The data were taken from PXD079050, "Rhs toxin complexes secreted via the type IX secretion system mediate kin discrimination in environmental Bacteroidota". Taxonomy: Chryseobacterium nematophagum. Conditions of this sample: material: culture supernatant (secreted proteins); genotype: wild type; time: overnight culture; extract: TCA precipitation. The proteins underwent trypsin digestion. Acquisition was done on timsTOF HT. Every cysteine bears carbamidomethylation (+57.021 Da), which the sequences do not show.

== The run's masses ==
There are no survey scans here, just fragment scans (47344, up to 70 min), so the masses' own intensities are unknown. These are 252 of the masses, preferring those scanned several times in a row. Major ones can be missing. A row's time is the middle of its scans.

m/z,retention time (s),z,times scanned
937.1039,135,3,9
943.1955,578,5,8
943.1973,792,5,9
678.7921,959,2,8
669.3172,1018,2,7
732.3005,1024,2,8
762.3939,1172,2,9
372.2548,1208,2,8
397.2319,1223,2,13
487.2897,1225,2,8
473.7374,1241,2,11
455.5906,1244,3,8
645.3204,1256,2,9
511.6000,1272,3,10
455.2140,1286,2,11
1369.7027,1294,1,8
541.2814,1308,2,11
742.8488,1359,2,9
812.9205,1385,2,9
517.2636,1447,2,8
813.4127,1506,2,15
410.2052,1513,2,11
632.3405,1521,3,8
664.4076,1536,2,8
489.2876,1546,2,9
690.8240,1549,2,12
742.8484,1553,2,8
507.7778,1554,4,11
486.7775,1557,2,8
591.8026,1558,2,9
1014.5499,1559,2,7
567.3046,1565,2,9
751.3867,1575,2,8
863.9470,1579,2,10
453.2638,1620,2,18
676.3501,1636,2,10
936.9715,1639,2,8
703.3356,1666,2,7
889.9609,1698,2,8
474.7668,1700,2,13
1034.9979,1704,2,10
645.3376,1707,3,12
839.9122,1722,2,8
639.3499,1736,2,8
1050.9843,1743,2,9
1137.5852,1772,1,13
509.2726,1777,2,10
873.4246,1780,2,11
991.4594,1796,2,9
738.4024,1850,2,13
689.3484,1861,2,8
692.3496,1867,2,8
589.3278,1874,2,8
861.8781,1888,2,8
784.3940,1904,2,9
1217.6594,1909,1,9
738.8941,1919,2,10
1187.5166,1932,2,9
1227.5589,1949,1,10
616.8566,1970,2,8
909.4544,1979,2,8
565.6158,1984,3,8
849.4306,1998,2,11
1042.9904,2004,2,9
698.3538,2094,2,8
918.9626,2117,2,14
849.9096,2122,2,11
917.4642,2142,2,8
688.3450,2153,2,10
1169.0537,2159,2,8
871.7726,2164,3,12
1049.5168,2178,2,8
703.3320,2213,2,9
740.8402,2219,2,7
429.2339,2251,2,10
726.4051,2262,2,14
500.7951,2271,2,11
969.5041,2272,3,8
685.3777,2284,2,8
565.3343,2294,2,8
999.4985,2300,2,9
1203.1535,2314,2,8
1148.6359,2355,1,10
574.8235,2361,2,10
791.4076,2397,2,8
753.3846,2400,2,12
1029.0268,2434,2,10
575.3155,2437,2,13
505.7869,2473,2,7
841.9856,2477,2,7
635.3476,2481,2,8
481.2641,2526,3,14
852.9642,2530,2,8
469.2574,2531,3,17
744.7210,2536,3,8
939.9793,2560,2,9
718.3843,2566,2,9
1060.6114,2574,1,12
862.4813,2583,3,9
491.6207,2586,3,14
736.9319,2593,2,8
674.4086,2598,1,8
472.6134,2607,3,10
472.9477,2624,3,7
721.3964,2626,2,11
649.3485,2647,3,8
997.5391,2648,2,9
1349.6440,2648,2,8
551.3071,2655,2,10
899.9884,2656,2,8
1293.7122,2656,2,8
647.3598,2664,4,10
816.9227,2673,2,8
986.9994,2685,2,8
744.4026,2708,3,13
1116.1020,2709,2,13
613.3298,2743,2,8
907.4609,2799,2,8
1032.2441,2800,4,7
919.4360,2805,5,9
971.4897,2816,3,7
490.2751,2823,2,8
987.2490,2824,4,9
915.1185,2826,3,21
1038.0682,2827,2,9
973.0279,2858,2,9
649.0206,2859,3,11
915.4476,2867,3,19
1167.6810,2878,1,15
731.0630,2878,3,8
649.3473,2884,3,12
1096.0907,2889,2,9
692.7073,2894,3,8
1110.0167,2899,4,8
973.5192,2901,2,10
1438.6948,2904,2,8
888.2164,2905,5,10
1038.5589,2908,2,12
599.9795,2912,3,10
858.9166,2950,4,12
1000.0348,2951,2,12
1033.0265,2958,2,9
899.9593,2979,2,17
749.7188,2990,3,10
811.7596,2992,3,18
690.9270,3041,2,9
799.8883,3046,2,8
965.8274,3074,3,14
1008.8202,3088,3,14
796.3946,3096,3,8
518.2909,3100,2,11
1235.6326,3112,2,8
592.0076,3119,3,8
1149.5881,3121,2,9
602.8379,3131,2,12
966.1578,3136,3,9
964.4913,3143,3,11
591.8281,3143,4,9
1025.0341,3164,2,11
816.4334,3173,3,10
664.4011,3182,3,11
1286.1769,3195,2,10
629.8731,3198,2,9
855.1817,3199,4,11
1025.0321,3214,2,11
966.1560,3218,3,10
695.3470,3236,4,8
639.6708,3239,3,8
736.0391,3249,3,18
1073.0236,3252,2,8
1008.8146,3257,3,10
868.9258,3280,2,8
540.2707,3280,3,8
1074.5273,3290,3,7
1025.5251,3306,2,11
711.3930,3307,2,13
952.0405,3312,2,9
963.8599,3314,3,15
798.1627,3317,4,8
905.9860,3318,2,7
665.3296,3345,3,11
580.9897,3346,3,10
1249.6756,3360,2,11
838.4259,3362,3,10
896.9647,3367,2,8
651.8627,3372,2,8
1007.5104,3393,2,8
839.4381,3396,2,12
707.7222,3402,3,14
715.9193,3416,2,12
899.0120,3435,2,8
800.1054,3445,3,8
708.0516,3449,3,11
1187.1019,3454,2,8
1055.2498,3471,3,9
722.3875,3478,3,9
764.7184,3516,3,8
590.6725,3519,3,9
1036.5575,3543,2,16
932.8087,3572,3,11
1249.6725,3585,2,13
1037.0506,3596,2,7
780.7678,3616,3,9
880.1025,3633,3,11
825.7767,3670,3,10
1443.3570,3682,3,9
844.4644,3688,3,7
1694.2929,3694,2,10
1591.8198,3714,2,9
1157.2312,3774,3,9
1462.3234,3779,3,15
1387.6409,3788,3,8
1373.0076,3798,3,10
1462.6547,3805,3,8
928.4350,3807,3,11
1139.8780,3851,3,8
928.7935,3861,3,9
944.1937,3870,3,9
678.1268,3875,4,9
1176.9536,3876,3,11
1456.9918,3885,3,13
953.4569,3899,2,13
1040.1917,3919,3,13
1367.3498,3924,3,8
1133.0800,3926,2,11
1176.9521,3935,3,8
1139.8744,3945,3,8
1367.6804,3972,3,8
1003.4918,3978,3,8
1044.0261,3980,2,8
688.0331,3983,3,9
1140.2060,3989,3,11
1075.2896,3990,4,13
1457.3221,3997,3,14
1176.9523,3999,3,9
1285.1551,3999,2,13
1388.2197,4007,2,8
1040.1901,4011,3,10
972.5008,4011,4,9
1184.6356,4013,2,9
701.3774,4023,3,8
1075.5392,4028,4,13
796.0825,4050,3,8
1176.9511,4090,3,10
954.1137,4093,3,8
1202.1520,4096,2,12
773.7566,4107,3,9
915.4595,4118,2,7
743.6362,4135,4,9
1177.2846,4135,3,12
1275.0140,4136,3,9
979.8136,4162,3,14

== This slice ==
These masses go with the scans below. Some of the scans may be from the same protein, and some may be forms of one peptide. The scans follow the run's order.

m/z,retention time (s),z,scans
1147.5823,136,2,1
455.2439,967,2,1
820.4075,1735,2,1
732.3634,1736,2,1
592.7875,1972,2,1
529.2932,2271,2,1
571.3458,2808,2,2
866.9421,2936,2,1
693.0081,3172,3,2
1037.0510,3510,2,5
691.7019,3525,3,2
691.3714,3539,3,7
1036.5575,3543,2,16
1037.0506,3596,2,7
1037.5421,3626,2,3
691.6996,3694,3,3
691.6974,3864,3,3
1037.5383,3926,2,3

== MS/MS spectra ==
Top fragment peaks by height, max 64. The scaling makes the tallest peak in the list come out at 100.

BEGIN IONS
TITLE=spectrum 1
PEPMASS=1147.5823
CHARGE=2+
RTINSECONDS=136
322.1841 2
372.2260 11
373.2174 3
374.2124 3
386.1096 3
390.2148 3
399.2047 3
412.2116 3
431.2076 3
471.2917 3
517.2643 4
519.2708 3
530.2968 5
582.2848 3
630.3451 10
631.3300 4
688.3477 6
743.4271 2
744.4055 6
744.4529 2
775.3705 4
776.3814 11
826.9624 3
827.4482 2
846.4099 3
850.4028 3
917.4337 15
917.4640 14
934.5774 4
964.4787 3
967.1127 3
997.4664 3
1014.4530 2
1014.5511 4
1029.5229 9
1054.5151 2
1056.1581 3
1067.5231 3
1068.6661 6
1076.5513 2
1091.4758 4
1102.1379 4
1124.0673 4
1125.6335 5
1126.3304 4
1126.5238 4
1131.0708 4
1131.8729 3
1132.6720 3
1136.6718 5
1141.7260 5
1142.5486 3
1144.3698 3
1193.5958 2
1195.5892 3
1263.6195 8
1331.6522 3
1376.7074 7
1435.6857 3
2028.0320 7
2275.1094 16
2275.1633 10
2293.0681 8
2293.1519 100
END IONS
Match: unidentified
Some peaks fit a peptide that may have been co-isolated: ITSQVTLNGNAYIAASGCVPQK, 2+, precursor 1146.59. Ions: y3 372.23, y4 471.29, b6 630.35, y6 688.35, b7 743.43, y8 846.41, y11 1193.60

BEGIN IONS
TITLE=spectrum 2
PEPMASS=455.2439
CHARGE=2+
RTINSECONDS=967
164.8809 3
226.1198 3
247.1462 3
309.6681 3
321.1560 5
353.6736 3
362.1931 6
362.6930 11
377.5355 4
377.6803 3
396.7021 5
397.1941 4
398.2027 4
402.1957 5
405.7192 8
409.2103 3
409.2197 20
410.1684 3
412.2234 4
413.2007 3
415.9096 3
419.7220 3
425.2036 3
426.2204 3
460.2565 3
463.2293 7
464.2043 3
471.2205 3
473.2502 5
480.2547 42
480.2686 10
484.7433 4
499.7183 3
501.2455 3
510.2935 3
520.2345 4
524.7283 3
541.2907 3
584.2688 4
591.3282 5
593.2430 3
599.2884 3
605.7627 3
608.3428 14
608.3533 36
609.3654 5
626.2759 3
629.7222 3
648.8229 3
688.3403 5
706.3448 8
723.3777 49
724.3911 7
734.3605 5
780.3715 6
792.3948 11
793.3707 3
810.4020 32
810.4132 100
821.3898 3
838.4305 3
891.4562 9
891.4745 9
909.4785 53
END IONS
Match: VSDKAAYR
ID confidence: confident, 99%
Assigned peaks:
321.16: y2-NH3
362.19: y6++
396.70: y7-H2O++
397.19: y7-NH3++
402.20: int(SDKA)
409.22: y3
412.22: b4-H2O
413.20: b4-NH3
463.23: y4-NH3
480.25: y4
591.33: y5-NH3
608.35: y5
706.34: y6-NH3
723.38: y6
792.39: y7-H2O
810.41: y7
909.48: p

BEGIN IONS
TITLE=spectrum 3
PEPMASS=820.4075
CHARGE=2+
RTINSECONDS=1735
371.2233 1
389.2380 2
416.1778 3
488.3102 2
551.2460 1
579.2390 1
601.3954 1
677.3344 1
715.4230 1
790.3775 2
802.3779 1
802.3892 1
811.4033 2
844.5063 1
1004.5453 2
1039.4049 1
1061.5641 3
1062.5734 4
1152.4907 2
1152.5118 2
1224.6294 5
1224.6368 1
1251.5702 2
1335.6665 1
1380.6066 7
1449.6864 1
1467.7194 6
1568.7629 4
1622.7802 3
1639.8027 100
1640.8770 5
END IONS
Match: no confident match

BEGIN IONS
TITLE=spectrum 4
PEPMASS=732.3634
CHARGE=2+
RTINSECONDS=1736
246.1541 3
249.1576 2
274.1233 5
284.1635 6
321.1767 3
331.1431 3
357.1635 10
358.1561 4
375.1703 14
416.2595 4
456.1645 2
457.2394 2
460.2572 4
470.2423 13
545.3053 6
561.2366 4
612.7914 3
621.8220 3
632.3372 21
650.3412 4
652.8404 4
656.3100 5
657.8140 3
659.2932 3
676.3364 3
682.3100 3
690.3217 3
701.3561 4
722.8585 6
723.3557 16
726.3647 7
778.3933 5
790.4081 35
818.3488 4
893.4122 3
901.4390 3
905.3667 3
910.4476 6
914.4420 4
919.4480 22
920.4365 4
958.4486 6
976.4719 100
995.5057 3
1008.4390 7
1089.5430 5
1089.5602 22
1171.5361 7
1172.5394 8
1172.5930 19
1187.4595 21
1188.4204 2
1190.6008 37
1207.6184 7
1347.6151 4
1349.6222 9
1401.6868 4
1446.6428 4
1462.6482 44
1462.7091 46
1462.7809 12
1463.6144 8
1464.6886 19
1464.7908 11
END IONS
Match: LCTIGEGTSEIQR
ID confidence: confident, 99%
Assigned peaks:
274.12: b2
357.16: b3-H2O
375.17: b3
416.26: y3
470.24: b4-H2O
545.31: y4
632.34: y5
656.31: b6-H2O
723.36: p-H2O++
790.41: y7
901.44: y8-H2O
919.45: y8
976.47: y9
1089.56: y10
1172.59: y11-H2O
1190.60: y11

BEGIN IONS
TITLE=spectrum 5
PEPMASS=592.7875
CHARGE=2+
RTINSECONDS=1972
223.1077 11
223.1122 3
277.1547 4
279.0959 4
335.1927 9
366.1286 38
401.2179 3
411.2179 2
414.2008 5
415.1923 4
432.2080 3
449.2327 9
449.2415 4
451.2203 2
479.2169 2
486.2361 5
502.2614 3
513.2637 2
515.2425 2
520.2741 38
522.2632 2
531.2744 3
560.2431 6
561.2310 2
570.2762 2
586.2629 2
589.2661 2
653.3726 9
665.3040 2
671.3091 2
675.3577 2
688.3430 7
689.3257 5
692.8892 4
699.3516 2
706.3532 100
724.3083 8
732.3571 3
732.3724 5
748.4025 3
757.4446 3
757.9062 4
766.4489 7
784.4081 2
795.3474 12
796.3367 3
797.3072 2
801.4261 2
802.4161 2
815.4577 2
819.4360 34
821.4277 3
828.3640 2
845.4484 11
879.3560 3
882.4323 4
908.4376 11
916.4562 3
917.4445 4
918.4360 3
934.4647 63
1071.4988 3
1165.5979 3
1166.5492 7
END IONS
Match: IYLAYCPER
ID confidence: fairly confident, 90%
Assigned peaks:
277.15: b2
401.22: y3
724.31: y5
795.35: y6
908.44: y7
1071.50: y8

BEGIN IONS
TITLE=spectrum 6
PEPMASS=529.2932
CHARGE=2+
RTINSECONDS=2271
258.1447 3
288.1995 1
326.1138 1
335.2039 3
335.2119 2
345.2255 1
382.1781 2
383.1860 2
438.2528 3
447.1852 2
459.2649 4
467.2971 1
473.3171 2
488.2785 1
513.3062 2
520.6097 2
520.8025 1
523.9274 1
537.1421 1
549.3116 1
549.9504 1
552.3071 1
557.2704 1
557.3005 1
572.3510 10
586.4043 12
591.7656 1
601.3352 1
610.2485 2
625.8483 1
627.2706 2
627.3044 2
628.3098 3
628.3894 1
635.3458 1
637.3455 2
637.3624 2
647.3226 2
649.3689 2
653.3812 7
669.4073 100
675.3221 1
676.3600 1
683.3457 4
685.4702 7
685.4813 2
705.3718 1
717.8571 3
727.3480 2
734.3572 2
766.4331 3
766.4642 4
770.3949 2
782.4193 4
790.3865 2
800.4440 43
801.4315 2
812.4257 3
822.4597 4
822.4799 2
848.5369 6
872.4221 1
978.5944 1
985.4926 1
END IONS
Match: SGIMPINGLR
ID confidence: confident, 99%
Assigned peaks:
258.14: b3
288.20: y2
335.20: y6++
345.23: y3
459.26: y4
572.35: y5
669.41: y6
770.39: b8
800.44: y7

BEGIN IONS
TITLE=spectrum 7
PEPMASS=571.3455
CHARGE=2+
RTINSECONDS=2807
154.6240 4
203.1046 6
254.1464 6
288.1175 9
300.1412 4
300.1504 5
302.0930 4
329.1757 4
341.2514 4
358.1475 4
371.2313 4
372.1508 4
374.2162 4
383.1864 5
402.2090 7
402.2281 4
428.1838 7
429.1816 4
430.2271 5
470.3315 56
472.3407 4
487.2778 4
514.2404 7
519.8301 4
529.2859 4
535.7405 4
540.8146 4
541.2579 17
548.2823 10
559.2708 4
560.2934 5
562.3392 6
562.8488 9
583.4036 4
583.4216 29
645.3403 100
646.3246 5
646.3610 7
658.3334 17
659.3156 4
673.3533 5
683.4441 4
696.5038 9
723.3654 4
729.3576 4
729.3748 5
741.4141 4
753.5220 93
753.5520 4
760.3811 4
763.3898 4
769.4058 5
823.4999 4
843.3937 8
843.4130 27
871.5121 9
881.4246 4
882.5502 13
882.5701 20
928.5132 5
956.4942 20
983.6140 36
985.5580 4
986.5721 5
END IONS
Match: SATEGIIPLLK
ID confidence: confident, 99%
Assigned peaks:
288.12: int(TEG)
428.18: b5-H2O
470.33: y4
541.26: b6-H2O
559.27: b6
562.34: p-H2O++
583.42: y5
696.50: y6
741.41: a8
753.52: y7
769.41: b8
882.57: y8
983.61: y9

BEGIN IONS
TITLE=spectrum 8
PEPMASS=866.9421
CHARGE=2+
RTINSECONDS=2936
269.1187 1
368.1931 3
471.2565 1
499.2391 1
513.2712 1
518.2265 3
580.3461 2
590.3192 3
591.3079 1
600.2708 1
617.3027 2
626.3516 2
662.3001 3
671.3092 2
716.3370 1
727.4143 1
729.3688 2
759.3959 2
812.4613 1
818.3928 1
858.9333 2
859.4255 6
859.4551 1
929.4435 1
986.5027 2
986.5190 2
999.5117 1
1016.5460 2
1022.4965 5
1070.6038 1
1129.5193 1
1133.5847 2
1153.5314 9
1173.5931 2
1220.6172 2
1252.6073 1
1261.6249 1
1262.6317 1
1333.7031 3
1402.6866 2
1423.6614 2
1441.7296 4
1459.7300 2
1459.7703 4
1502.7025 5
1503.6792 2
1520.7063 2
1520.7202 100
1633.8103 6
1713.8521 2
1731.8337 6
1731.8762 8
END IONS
Match: VLPGNVMYELVNNDR
ID confidence: confident, 99%
Assigned peaks:
368.19: int(PGNV)
518.23: y4
580.35: b6
600.27: y5-NH3
617.30: y5
662.30: int(PGNVMY)
859.43: y7
1022.50: y8
1153.53: y9
1252.61: y10
1423.66: y12
1502.70: y13-H2O
1503.68: y13-NH3
1520.72: y13
1633.81: y14

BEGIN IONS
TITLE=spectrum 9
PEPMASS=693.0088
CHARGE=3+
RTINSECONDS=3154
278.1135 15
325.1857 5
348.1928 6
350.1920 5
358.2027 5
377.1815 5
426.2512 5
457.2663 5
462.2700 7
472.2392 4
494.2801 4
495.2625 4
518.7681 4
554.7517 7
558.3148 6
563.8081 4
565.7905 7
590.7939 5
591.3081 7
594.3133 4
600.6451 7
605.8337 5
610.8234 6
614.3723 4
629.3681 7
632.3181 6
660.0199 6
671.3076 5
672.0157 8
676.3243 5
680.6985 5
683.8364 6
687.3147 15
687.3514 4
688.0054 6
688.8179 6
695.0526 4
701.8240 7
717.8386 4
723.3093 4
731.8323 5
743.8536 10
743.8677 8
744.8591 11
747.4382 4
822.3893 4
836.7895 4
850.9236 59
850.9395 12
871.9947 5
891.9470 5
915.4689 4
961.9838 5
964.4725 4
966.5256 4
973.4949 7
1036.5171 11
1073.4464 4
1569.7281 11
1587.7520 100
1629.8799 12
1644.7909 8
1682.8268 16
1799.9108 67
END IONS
Match: GGYVITIEDYEKDVFNSK
ID confidence: fairly confident, 90%
Assigned peaks:
278.11: b3
348.19: y3
377.18: b4
457.27: int(ITIE)
472.24: int(EKDV)
495.26: y4
591.31: b6
594.31: y5
676.32: b12-NH3++
687.31: y11++
743.85: y12++
850.92: y14++
891.95: y15-NH3++
1569.73: y13-H2O
1587.75: y13
1682.83: y14-H2O
1799.91: y15

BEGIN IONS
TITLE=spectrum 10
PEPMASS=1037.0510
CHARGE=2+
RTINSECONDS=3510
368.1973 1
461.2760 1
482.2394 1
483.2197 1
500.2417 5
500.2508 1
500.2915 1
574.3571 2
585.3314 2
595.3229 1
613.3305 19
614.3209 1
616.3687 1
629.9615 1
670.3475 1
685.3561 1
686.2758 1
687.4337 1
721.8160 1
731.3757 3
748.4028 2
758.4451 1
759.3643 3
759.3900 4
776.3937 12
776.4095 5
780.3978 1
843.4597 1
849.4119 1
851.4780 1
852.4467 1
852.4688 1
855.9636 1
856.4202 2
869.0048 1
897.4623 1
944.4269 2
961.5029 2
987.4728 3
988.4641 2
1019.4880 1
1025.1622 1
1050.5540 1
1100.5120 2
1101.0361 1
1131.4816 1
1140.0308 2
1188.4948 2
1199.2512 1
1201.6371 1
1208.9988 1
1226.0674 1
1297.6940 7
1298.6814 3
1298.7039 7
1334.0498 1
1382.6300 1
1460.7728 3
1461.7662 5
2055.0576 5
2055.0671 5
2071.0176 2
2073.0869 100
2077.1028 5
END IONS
Match: no reliable match

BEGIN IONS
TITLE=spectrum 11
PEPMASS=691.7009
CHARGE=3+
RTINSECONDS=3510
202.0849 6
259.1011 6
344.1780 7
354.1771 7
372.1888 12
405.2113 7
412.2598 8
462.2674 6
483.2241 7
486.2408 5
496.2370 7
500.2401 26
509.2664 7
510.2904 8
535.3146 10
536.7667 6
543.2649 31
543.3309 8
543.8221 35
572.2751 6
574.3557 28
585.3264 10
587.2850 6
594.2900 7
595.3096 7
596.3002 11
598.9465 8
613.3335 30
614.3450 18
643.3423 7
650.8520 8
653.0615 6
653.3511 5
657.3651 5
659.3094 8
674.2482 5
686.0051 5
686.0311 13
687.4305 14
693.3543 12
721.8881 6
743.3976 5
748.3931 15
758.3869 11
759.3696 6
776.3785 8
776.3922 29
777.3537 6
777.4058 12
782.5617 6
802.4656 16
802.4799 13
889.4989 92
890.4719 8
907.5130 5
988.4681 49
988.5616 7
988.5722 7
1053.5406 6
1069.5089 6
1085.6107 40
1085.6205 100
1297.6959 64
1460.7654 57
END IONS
Match: NSGIQIYPN(+0.98)PVSDILNVTK
ID confidence: confident, 98%
Assigned peaks:
202.08: b2
259.10: b3
354.18: b4-H2O
372.19: b4
405.21: int(QIY)
483.22: b5-NH3
496.24: int(PN(+0.98)PVS)
500.24: b5
574.36: y5
595.31: b6-H2O
596.30: b6-NH3
613.33: b6
686.03: p-NH3+++
687.43: y6
721.89: y13-H2O++
758.39: b7-H2O
759.37: b7-NH3
776.39: b7
802.47: y7
889.50: y8
988.47: b9
988.57: y9
1085.62: y10
1297.70: y12
1460.77: y13

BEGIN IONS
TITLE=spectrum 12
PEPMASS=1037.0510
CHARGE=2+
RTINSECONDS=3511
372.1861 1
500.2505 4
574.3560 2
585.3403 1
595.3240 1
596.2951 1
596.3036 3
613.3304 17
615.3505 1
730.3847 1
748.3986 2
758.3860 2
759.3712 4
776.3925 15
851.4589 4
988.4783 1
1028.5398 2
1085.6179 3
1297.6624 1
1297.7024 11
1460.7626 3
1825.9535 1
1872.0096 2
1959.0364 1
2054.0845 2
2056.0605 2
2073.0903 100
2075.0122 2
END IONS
Same neutral mass as scan 11, at another charge and at about the same time. Recurring here: that scan's b5, b6, b7, b9, y5, y10, y12 and y13.
Match: NSGIQIYPN(+0.98)PVSDILNVTK
ID confidence: fairly confident, 95%
Assigned peaks:
372.19: b4
500.25: b5
574.36: y5
595.32: b6-H2O
596.30: b6-NH3
613.33: b6
748.40: a7
758.39: b7-H2O
759.37: b7-NH3
776.39: b7
851.46: y15++
988.48: b9
1028.54: p-NH3++
1085.62: y10
1297.70: y12
1460.76: y13
1825.95: b17
1872.01: y17
1959.04: y18
2073.09: p

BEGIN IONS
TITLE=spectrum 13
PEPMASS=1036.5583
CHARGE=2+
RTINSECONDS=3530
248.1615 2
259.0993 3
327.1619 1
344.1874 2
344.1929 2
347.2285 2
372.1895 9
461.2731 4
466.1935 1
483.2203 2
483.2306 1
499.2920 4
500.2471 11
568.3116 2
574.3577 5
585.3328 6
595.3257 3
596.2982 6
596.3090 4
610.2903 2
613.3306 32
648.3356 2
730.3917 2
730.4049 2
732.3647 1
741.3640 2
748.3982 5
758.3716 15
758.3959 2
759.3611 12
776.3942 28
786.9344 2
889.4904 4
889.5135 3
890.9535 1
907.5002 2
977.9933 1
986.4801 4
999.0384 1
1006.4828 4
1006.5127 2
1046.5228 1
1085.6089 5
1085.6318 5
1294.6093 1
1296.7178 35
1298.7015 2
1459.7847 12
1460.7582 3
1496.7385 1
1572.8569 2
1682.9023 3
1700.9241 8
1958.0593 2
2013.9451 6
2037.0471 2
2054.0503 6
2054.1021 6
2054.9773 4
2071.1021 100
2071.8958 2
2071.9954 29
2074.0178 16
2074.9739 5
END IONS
Relative to scan 11, the neutral mass is about 0.98 Da lighter. Recurring here: that scan's b3, b4, b5, b6, b7, y5, y8 and y10. Shifted by that mass: scan 11's y12 to 1296.72, y13 to 1459.78.
Match: NSGIQIYPNPVSDILNVTK
ID confidence: confident, 99%
Assigned peaks:
248.16: y2
259.10: b3
344.19: a4
347.23: y3
372.19: b4
461.27: y4
483.22: b5-NH3
500.25: b5
574.36: y5
585.33: a6
595.33: b6-H2O
596.31: b6-NH3
613.33: b6
730.39: y13++
748.40: a7
758.37: b7-H2O
759.36: b7-NH3
776.39: b7
786.93: y14++
889.49: y8
907.50: y16++
1085.61: y10
1296.72: y12
1459.78: y13
1572.86: y14
1682.90: y15-H2O
1700.92: y15
1958.06: y18

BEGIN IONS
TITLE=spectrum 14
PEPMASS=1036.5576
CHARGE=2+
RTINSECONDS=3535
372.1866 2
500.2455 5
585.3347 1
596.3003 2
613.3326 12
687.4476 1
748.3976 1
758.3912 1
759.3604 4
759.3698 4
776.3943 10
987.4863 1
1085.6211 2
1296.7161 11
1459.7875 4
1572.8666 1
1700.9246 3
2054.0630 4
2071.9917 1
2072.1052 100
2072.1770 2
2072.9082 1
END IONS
Same precursor as scan 13 and at about the same time. Recurring here: that scan's b5, b6, b7, y10, y12, y13, y14 and y15.
Match: NSGIQIYPNPVSDILNVTK
ID confidence: fairly confident, 90%
Assigned peaks:
372.19: b4
500.25: b5
585.33: a6
596.30: b6-NH3
613.33: b6
687.45: y6
748.40: a7
758.39: b7-H2O
759.37: b7-NH3
776.39: b7
987.49: b9
1085.62: y10
1296.72: y12
1459.79: y13
1572.87: y14
1700.92: y15
2072.11: p

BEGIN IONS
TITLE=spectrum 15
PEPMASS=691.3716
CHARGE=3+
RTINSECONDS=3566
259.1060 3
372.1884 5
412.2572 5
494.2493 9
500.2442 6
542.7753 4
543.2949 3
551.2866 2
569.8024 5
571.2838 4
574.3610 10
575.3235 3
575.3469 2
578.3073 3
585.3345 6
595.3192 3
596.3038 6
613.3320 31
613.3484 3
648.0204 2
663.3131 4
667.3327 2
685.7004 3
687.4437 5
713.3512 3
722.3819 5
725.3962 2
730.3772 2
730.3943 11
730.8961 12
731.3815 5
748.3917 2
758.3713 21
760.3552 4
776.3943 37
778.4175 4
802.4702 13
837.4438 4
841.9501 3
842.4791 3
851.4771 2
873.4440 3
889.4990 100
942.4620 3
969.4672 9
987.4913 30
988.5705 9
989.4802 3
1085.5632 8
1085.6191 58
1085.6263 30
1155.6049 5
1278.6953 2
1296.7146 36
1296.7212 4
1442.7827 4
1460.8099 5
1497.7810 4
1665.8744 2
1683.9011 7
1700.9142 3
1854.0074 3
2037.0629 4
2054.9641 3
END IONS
Same neutral mass as scan 14, at another charge. The peaks in common include scan 14's b5, b6, b7, b9, y6, y10, y12 and y15.
Match: NSGIQIYPNPVSDILNVTK
ID confidence: confident, 99%
Assigned peaks:
259.11: b3
372.19: b4
412.26: int(GIQI)
500.24: b5
574.36: y5
585.33: a6
595.32: b6-H2O
596.30: b6-NH3
613.33: b6
685.70: p-NH3+++
687.44: y6
730.39: y13++
730.90: y13++ isotope
776.39: b7
778.42: y14-NH3++
802.47: y7
841.95: y15-H2O++
873.44: b8
889.50: y8
969.47: b9-H2O
987.49: b9
988.57: y9
1085.62: y10
1278.70: y12-H2O
1296.71: y12
1683.90: y15-NH3
1700.91: y15
1854.01: y17-NH3

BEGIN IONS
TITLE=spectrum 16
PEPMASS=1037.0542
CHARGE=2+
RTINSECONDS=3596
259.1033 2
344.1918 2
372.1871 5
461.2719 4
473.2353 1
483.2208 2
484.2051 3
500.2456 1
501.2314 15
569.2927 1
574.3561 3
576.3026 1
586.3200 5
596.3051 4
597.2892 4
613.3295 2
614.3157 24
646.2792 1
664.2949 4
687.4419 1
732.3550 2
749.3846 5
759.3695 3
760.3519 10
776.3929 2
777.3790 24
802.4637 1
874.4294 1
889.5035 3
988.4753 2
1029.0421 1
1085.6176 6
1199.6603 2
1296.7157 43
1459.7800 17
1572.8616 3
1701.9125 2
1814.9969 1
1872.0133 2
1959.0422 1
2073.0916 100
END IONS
Same precursor as scan 12. A modification may sit on another residue here, which would move the fragments between the two sites. Recurring here: scan 12's b4, b9, y5, y10, y17 and y18.
Match: NSGIQ(+0.98)IYPNPVSDILNVTK
ID confidence: confident, 99%
Assigned peaks:
259.10: b3
344.19: a4
372.19: b4
461.27: y4
473.24: a5
483.22: b5-H2O
484.21: b5-NH3
501.23: b5
574.36: y5
586.32: a6
596.31: b6-H2O
597.29: b6-NH3
614.32: b6
687.44: y6
749.38: a7
759.37: b7-H2O
760.35: b7-NH3
777.38: b7
802.46: y7
874.43: b8
889.50: y8
988.48: b9
1085.62: y10
1199.66: y11
1296.72: y12
1459.78: y13
1572.86: y14
1701.91: y15
1815.00: y16
1872.01: y17
1959.04: y18
2073.09: p

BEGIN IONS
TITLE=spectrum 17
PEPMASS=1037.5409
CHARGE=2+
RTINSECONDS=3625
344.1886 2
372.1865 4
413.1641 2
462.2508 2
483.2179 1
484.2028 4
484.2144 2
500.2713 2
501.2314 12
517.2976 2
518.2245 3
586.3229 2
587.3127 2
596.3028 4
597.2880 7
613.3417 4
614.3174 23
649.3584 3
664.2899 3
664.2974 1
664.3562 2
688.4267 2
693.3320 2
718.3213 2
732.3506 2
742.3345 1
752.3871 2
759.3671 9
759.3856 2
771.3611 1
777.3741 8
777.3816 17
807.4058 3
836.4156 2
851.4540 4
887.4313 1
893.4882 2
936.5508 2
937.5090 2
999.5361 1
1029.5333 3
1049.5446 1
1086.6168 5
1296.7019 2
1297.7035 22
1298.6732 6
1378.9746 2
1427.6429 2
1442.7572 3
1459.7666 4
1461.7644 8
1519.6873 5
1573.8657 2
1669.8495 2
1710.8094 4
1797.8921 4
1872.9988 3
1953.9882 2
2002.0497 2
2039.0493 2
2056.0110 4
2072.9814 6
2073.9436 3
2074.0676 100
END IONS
Compared with scan 16, the neutral mass is about 0.97 Da heavier. Shared peaks include scan 16's b4, b5, b6 and b7. Moved by the same mass: that scan's y4 to 462.25, y6 to 688.43, y12 to 1297.70, y14 to 1573.87, y17 to 1873.00.
Match: NSGIQ(+0.98)IYPNPVSDILN(+0.98)VTK
ID confidence: fairly confident, 85%
Assigned peaks:
372.19: b4
462.25: y4
483.22: b5-H2O
484.20: b5-NH3
501.23: b5
586.32: a6
596.30: b6-H2O
597.29: b6-NH3
614.32: b6
649.36: y12++
688.43: y6
759.37: b7-H2O
777.37: b7
1086.62: y10
1297.70: y12
1442.76: y13-H2O
1573.87: y14
1710.81: b16-NH3
1873.00: y17
2074.07: p

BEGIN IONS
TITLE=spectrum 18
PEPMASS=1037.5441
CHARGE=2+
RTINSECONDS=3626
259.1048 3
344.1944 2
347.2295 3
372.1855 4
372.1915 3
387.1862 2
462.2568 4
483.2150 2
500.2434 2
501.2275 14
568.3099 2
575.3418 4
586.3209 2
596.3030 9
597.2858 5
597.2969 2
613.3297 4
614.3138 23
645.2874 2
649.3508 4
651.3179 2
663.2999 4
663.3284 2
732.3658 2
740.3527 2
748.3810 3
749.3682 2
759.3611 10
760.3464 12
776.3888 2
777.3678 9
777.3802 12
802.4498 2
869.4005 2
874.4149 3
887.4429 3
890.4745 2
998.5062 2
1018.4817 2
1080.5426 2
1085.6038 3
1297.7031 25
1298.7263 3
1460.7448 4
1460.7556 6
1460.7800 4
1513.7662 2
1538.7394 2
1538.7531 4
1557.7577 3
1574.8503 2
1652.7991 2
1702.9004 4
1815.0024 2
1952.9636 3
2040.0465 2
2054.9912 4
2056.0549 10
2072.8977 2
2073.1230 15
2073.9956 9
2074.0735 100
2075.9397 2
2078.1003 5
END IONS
The same precursor as scan 17 and at about the same time. The peaks in common include scan 17's b4, b5, b6, b7, y4, y12 and y12++.
Match: NSGIQ(+0.98)IYPNPVSDILN(+0.98)VTK
ID confidence: fairly confident, 95%
Assigned peaks:
259.10: b3
344.19: a4
347.23: y3
372.19: b4
387.19: int(SGIQ(+0.98))
462.26: y4
483.22: b5-H2O
501.23: b5
575.34: y5
586.32: a6
596.30: b6-H2O
597.29: b6-NH3
614.31: b6
649.35: y12++
759.36: b7-H2O
760.35: b7-NH3
777.38: b7
874.41: b8
890.47: y8
1297.70: y12
1460.76: y13
1702.90: y15
2074.07: p

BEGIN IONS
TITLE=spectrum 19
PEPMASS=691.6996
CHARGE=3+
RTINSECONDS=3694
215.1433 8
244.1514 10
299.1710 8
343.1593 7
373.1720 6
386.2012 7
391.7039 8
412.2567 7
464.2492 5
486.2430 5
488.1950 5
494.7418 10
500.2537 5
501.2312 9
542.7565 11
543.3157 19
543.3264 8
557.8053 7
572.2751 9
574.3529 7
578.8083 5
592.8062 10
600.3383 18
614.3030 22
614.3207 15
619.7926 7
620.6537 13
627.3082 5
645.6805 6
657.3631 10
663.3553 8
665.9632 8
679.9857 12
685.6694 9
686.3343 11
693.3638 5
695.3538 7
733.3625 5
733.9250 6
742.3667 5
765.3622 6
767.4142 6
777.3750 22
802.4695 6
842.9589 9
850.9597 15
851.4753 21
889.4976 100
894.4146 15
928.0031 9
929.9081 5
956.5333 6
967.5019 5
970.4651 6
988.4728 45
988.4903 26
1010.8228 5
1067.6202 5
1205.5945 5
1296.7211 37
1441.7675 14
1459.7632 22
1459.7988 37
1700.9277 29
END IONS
The same precursor as scan 11, but 3 min later. A modification may sit on another residue here, which would move the fragments between the two sites. Recurring here: that scan's b9, y5, y7 and y8.
Match: N(+0.98)SGIQIYPNPVSDILNVTK
ID confidence: fairly confident, 95%
Assigned peaks:
299.17: int(GIQ)
373.17: b4
386.20: int(SGIQ)
412.26: int(GIQI)
501.23: b5
543.32: y10++
574.35: y5
600.34: y11++
614.32: b6
777.38: b7
802.47: y7
850.96: y15++
889.50: y8
970.47: b9-H2O
988.47: b9
1067.62: y10-H2O
1296.72: y12
1441.77: y13-H2O
1459.76: y13
1700.93: y15

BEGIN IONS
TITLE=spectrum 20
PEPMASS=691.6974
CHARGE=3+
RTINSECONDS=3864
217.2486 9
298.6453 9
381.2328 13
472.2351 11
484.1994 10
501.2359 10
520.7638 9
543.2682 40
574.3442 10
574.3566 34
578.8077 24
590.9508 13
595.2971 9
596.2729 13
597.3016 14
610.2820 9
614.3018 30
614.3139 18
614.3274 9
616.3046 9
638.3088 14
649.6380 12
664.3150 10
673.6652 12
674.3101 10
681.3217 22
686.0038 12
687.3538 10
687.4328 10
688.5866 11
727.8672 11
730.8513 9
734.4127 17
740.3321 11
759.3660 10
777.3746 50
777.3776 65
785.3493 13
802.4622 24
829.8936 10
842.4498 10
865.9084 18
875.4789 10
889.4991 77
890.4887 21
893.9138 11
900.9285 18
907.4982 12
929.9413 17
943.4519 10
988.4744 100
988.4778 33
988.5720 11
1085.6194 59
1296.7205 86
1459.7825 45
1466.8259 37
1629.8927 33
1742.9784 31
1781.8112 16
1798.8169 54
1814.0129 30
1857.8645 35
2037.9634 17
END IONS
Match: N(+0.98)SGIQIYPNPVSDILNVTK
ID confidence: tentative, 50%
Close rivals: NSGIQ(+0.98)IYPNPVSDILNVTK [tentative, 45%]
Assigned peaks (top candidate):
484.20: b5-NH3
501.24: b5
574.36: y5
610.28: int(PNPVSD)
614.31: b6
687.43: y6
759.37: b7-H2O
777.38: b7
802.46: y7
842.45: y15-NH3++
889.50: y8
907.50: y16++
988.47: b9
988.57: y9
1085.62: y10
1296.72: y12
1459.78: y13
1814.01: y16

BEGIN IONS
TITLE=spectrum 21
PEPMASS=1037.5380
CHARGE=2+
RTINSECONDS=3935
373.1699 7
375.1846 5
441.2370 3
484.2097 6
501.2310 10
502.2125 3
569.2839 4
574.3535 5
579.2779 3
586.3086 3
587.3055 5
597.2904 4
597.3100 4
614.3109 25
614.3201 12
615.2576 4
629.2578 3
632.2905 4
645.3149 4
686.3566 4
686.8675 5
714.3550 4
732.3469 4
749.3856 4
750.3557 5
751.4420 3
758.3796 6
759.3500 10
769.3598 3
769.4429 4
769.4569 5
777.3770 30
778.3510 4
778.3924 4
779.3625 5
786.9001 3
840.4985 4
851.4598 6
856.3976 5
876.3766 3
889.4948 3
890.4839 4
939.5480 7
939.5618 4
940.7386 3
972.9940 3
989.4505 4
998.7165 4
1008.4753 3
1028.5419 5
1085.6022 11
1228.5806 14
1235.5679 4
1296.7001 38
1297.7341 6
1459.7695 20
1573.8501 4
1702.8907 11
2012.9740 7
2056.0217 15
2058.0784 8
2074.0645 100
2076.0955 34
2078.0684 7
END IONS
Relative to scan 16, this peptide measures about 0.97 Da heavier. Recurring here: that scan's y5, y8, y10, y12 and y13. Moved by the same mass: that scan's b7 to 778.35, b9 to 989.45.
Match: N(+0.98)SGIQ(+0.98)IYPNPVSDILNVTK
ID confidence: leaning, 65%
Close rivals: NSGIQ(+0.98)IYPNPVSDILNVTK as its M+1 isotope [doubtful, 20%]
Assigned peaks (top candidate):
373.17: b4
502.21: b5
574.35: y5
597.29: b6-H2O
778.35: b7
851.46: y15++
889.49: y8
989.45: b9
1085.60: y10
1296.70: y12
1459.77: y13
2074.06: p

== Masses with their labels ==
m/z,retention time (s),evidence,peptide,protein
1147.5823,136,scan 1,unlabelled,-
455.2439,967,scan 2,VSDKAAYR,T9SS C-terminal target domain-containing protein (A0A3M7L9E5)
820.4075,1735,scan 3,unlabelled,-
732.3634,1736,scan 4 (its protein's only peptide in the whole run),LCTIGEGTSEIQR,Cyclohex-1-ene-1-carbonyl-CoA dehydrogenase (A0A3M7TFW5) (rests on one peptide)
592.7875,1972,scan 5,IYLAYCPER,UDP-N-acetyl-D-mannosamine dehydrogenase (A0A3M7LB86)
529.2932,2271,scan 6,SGIMPINGLR,Imm33-like domain-containing protein (A0A3M7LDY5)
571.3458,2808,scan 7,SATEGIIPLLK,UDP-N-acetyl-D-mannosamine dehydrogenase (A0A3M7LB86)
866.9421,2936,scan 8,VLPGNVMYELVNNDR,UDP-N-acetyl-D-mannosamine dehydrogenase (A0A3M7LB86)
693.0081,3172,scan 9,GGYVITIEDYEKDVFNSK,T9SS C-terminal target domain-containing protein (A0A3M7L9E5)
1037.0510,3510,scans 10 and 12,NSGIQIYPN(+0.98)PVSDILNVTK,T9SS C-terminal target domain-containing protein (A0A3M7L9E5)
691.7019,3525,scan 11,NSGIQIYPN(+0.98)PVSDILNVTK,T9SS C-terminal target domain-containing protein (A0A3M7L9E5)
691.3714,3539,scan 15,NSGIQIYPNPVSDILNVTK,T9SS C-terminal target domain-containing protein (A0A3M7L9E5)
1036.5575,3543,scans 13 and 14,NSGIQIYPNPVSDILNVTK,T9SS C-terminal target domain-containing protein (A0A3M7L9E5)
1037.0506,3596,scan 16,NSGIQ(+0.98)IYPNPVSDILNVTK,T9SS C-terminal target domain-containing protein (A0A3M7L9E5)
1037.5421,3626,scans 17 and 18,NSGIQ(+0.98)IYPNPVSDILN(+0.98)VTK,T9SS C-terminal target domain-containing protein (A0A3M7L9E5)
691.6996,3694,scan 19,N(+0.98)SGIQIYPNPVSDILNVTK,T9SS C-terminal target domain-containing protein (A0A3M7L9E5)
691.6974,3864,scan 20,N(+0.98)SGIQIYPNPVSDILNVTK (site uncertain),T9SS C-terminal target domain-containing protein (A0A3M7L9E5)
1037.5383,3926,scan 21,N(+0.98)SGIQ(+0.98)IYPNPVSDILNVTK (modification uncertain),T9SS C-terminal target domain-containing protein (A0A3M7L9E5)

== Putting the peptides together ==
- Scans 2, 9, 11, 12, 13, 14, 15, 16, 17, 18, 19, 20 and 21: 3 peptides of T9SS C-terminal target domain-containing protein (D1632_17445, A0A3M7L9E5). These scans cover residues 916-942 and 969-986 of its 990 residues.
- Scans 5, 7 and 8: 3 peptides of UDP-N-acetyl-D-mannosamine dehydrogenase (D1632_06580, A0A3M7LB86). These scans cover residues 99-109 and 143-166 of its 402 residues.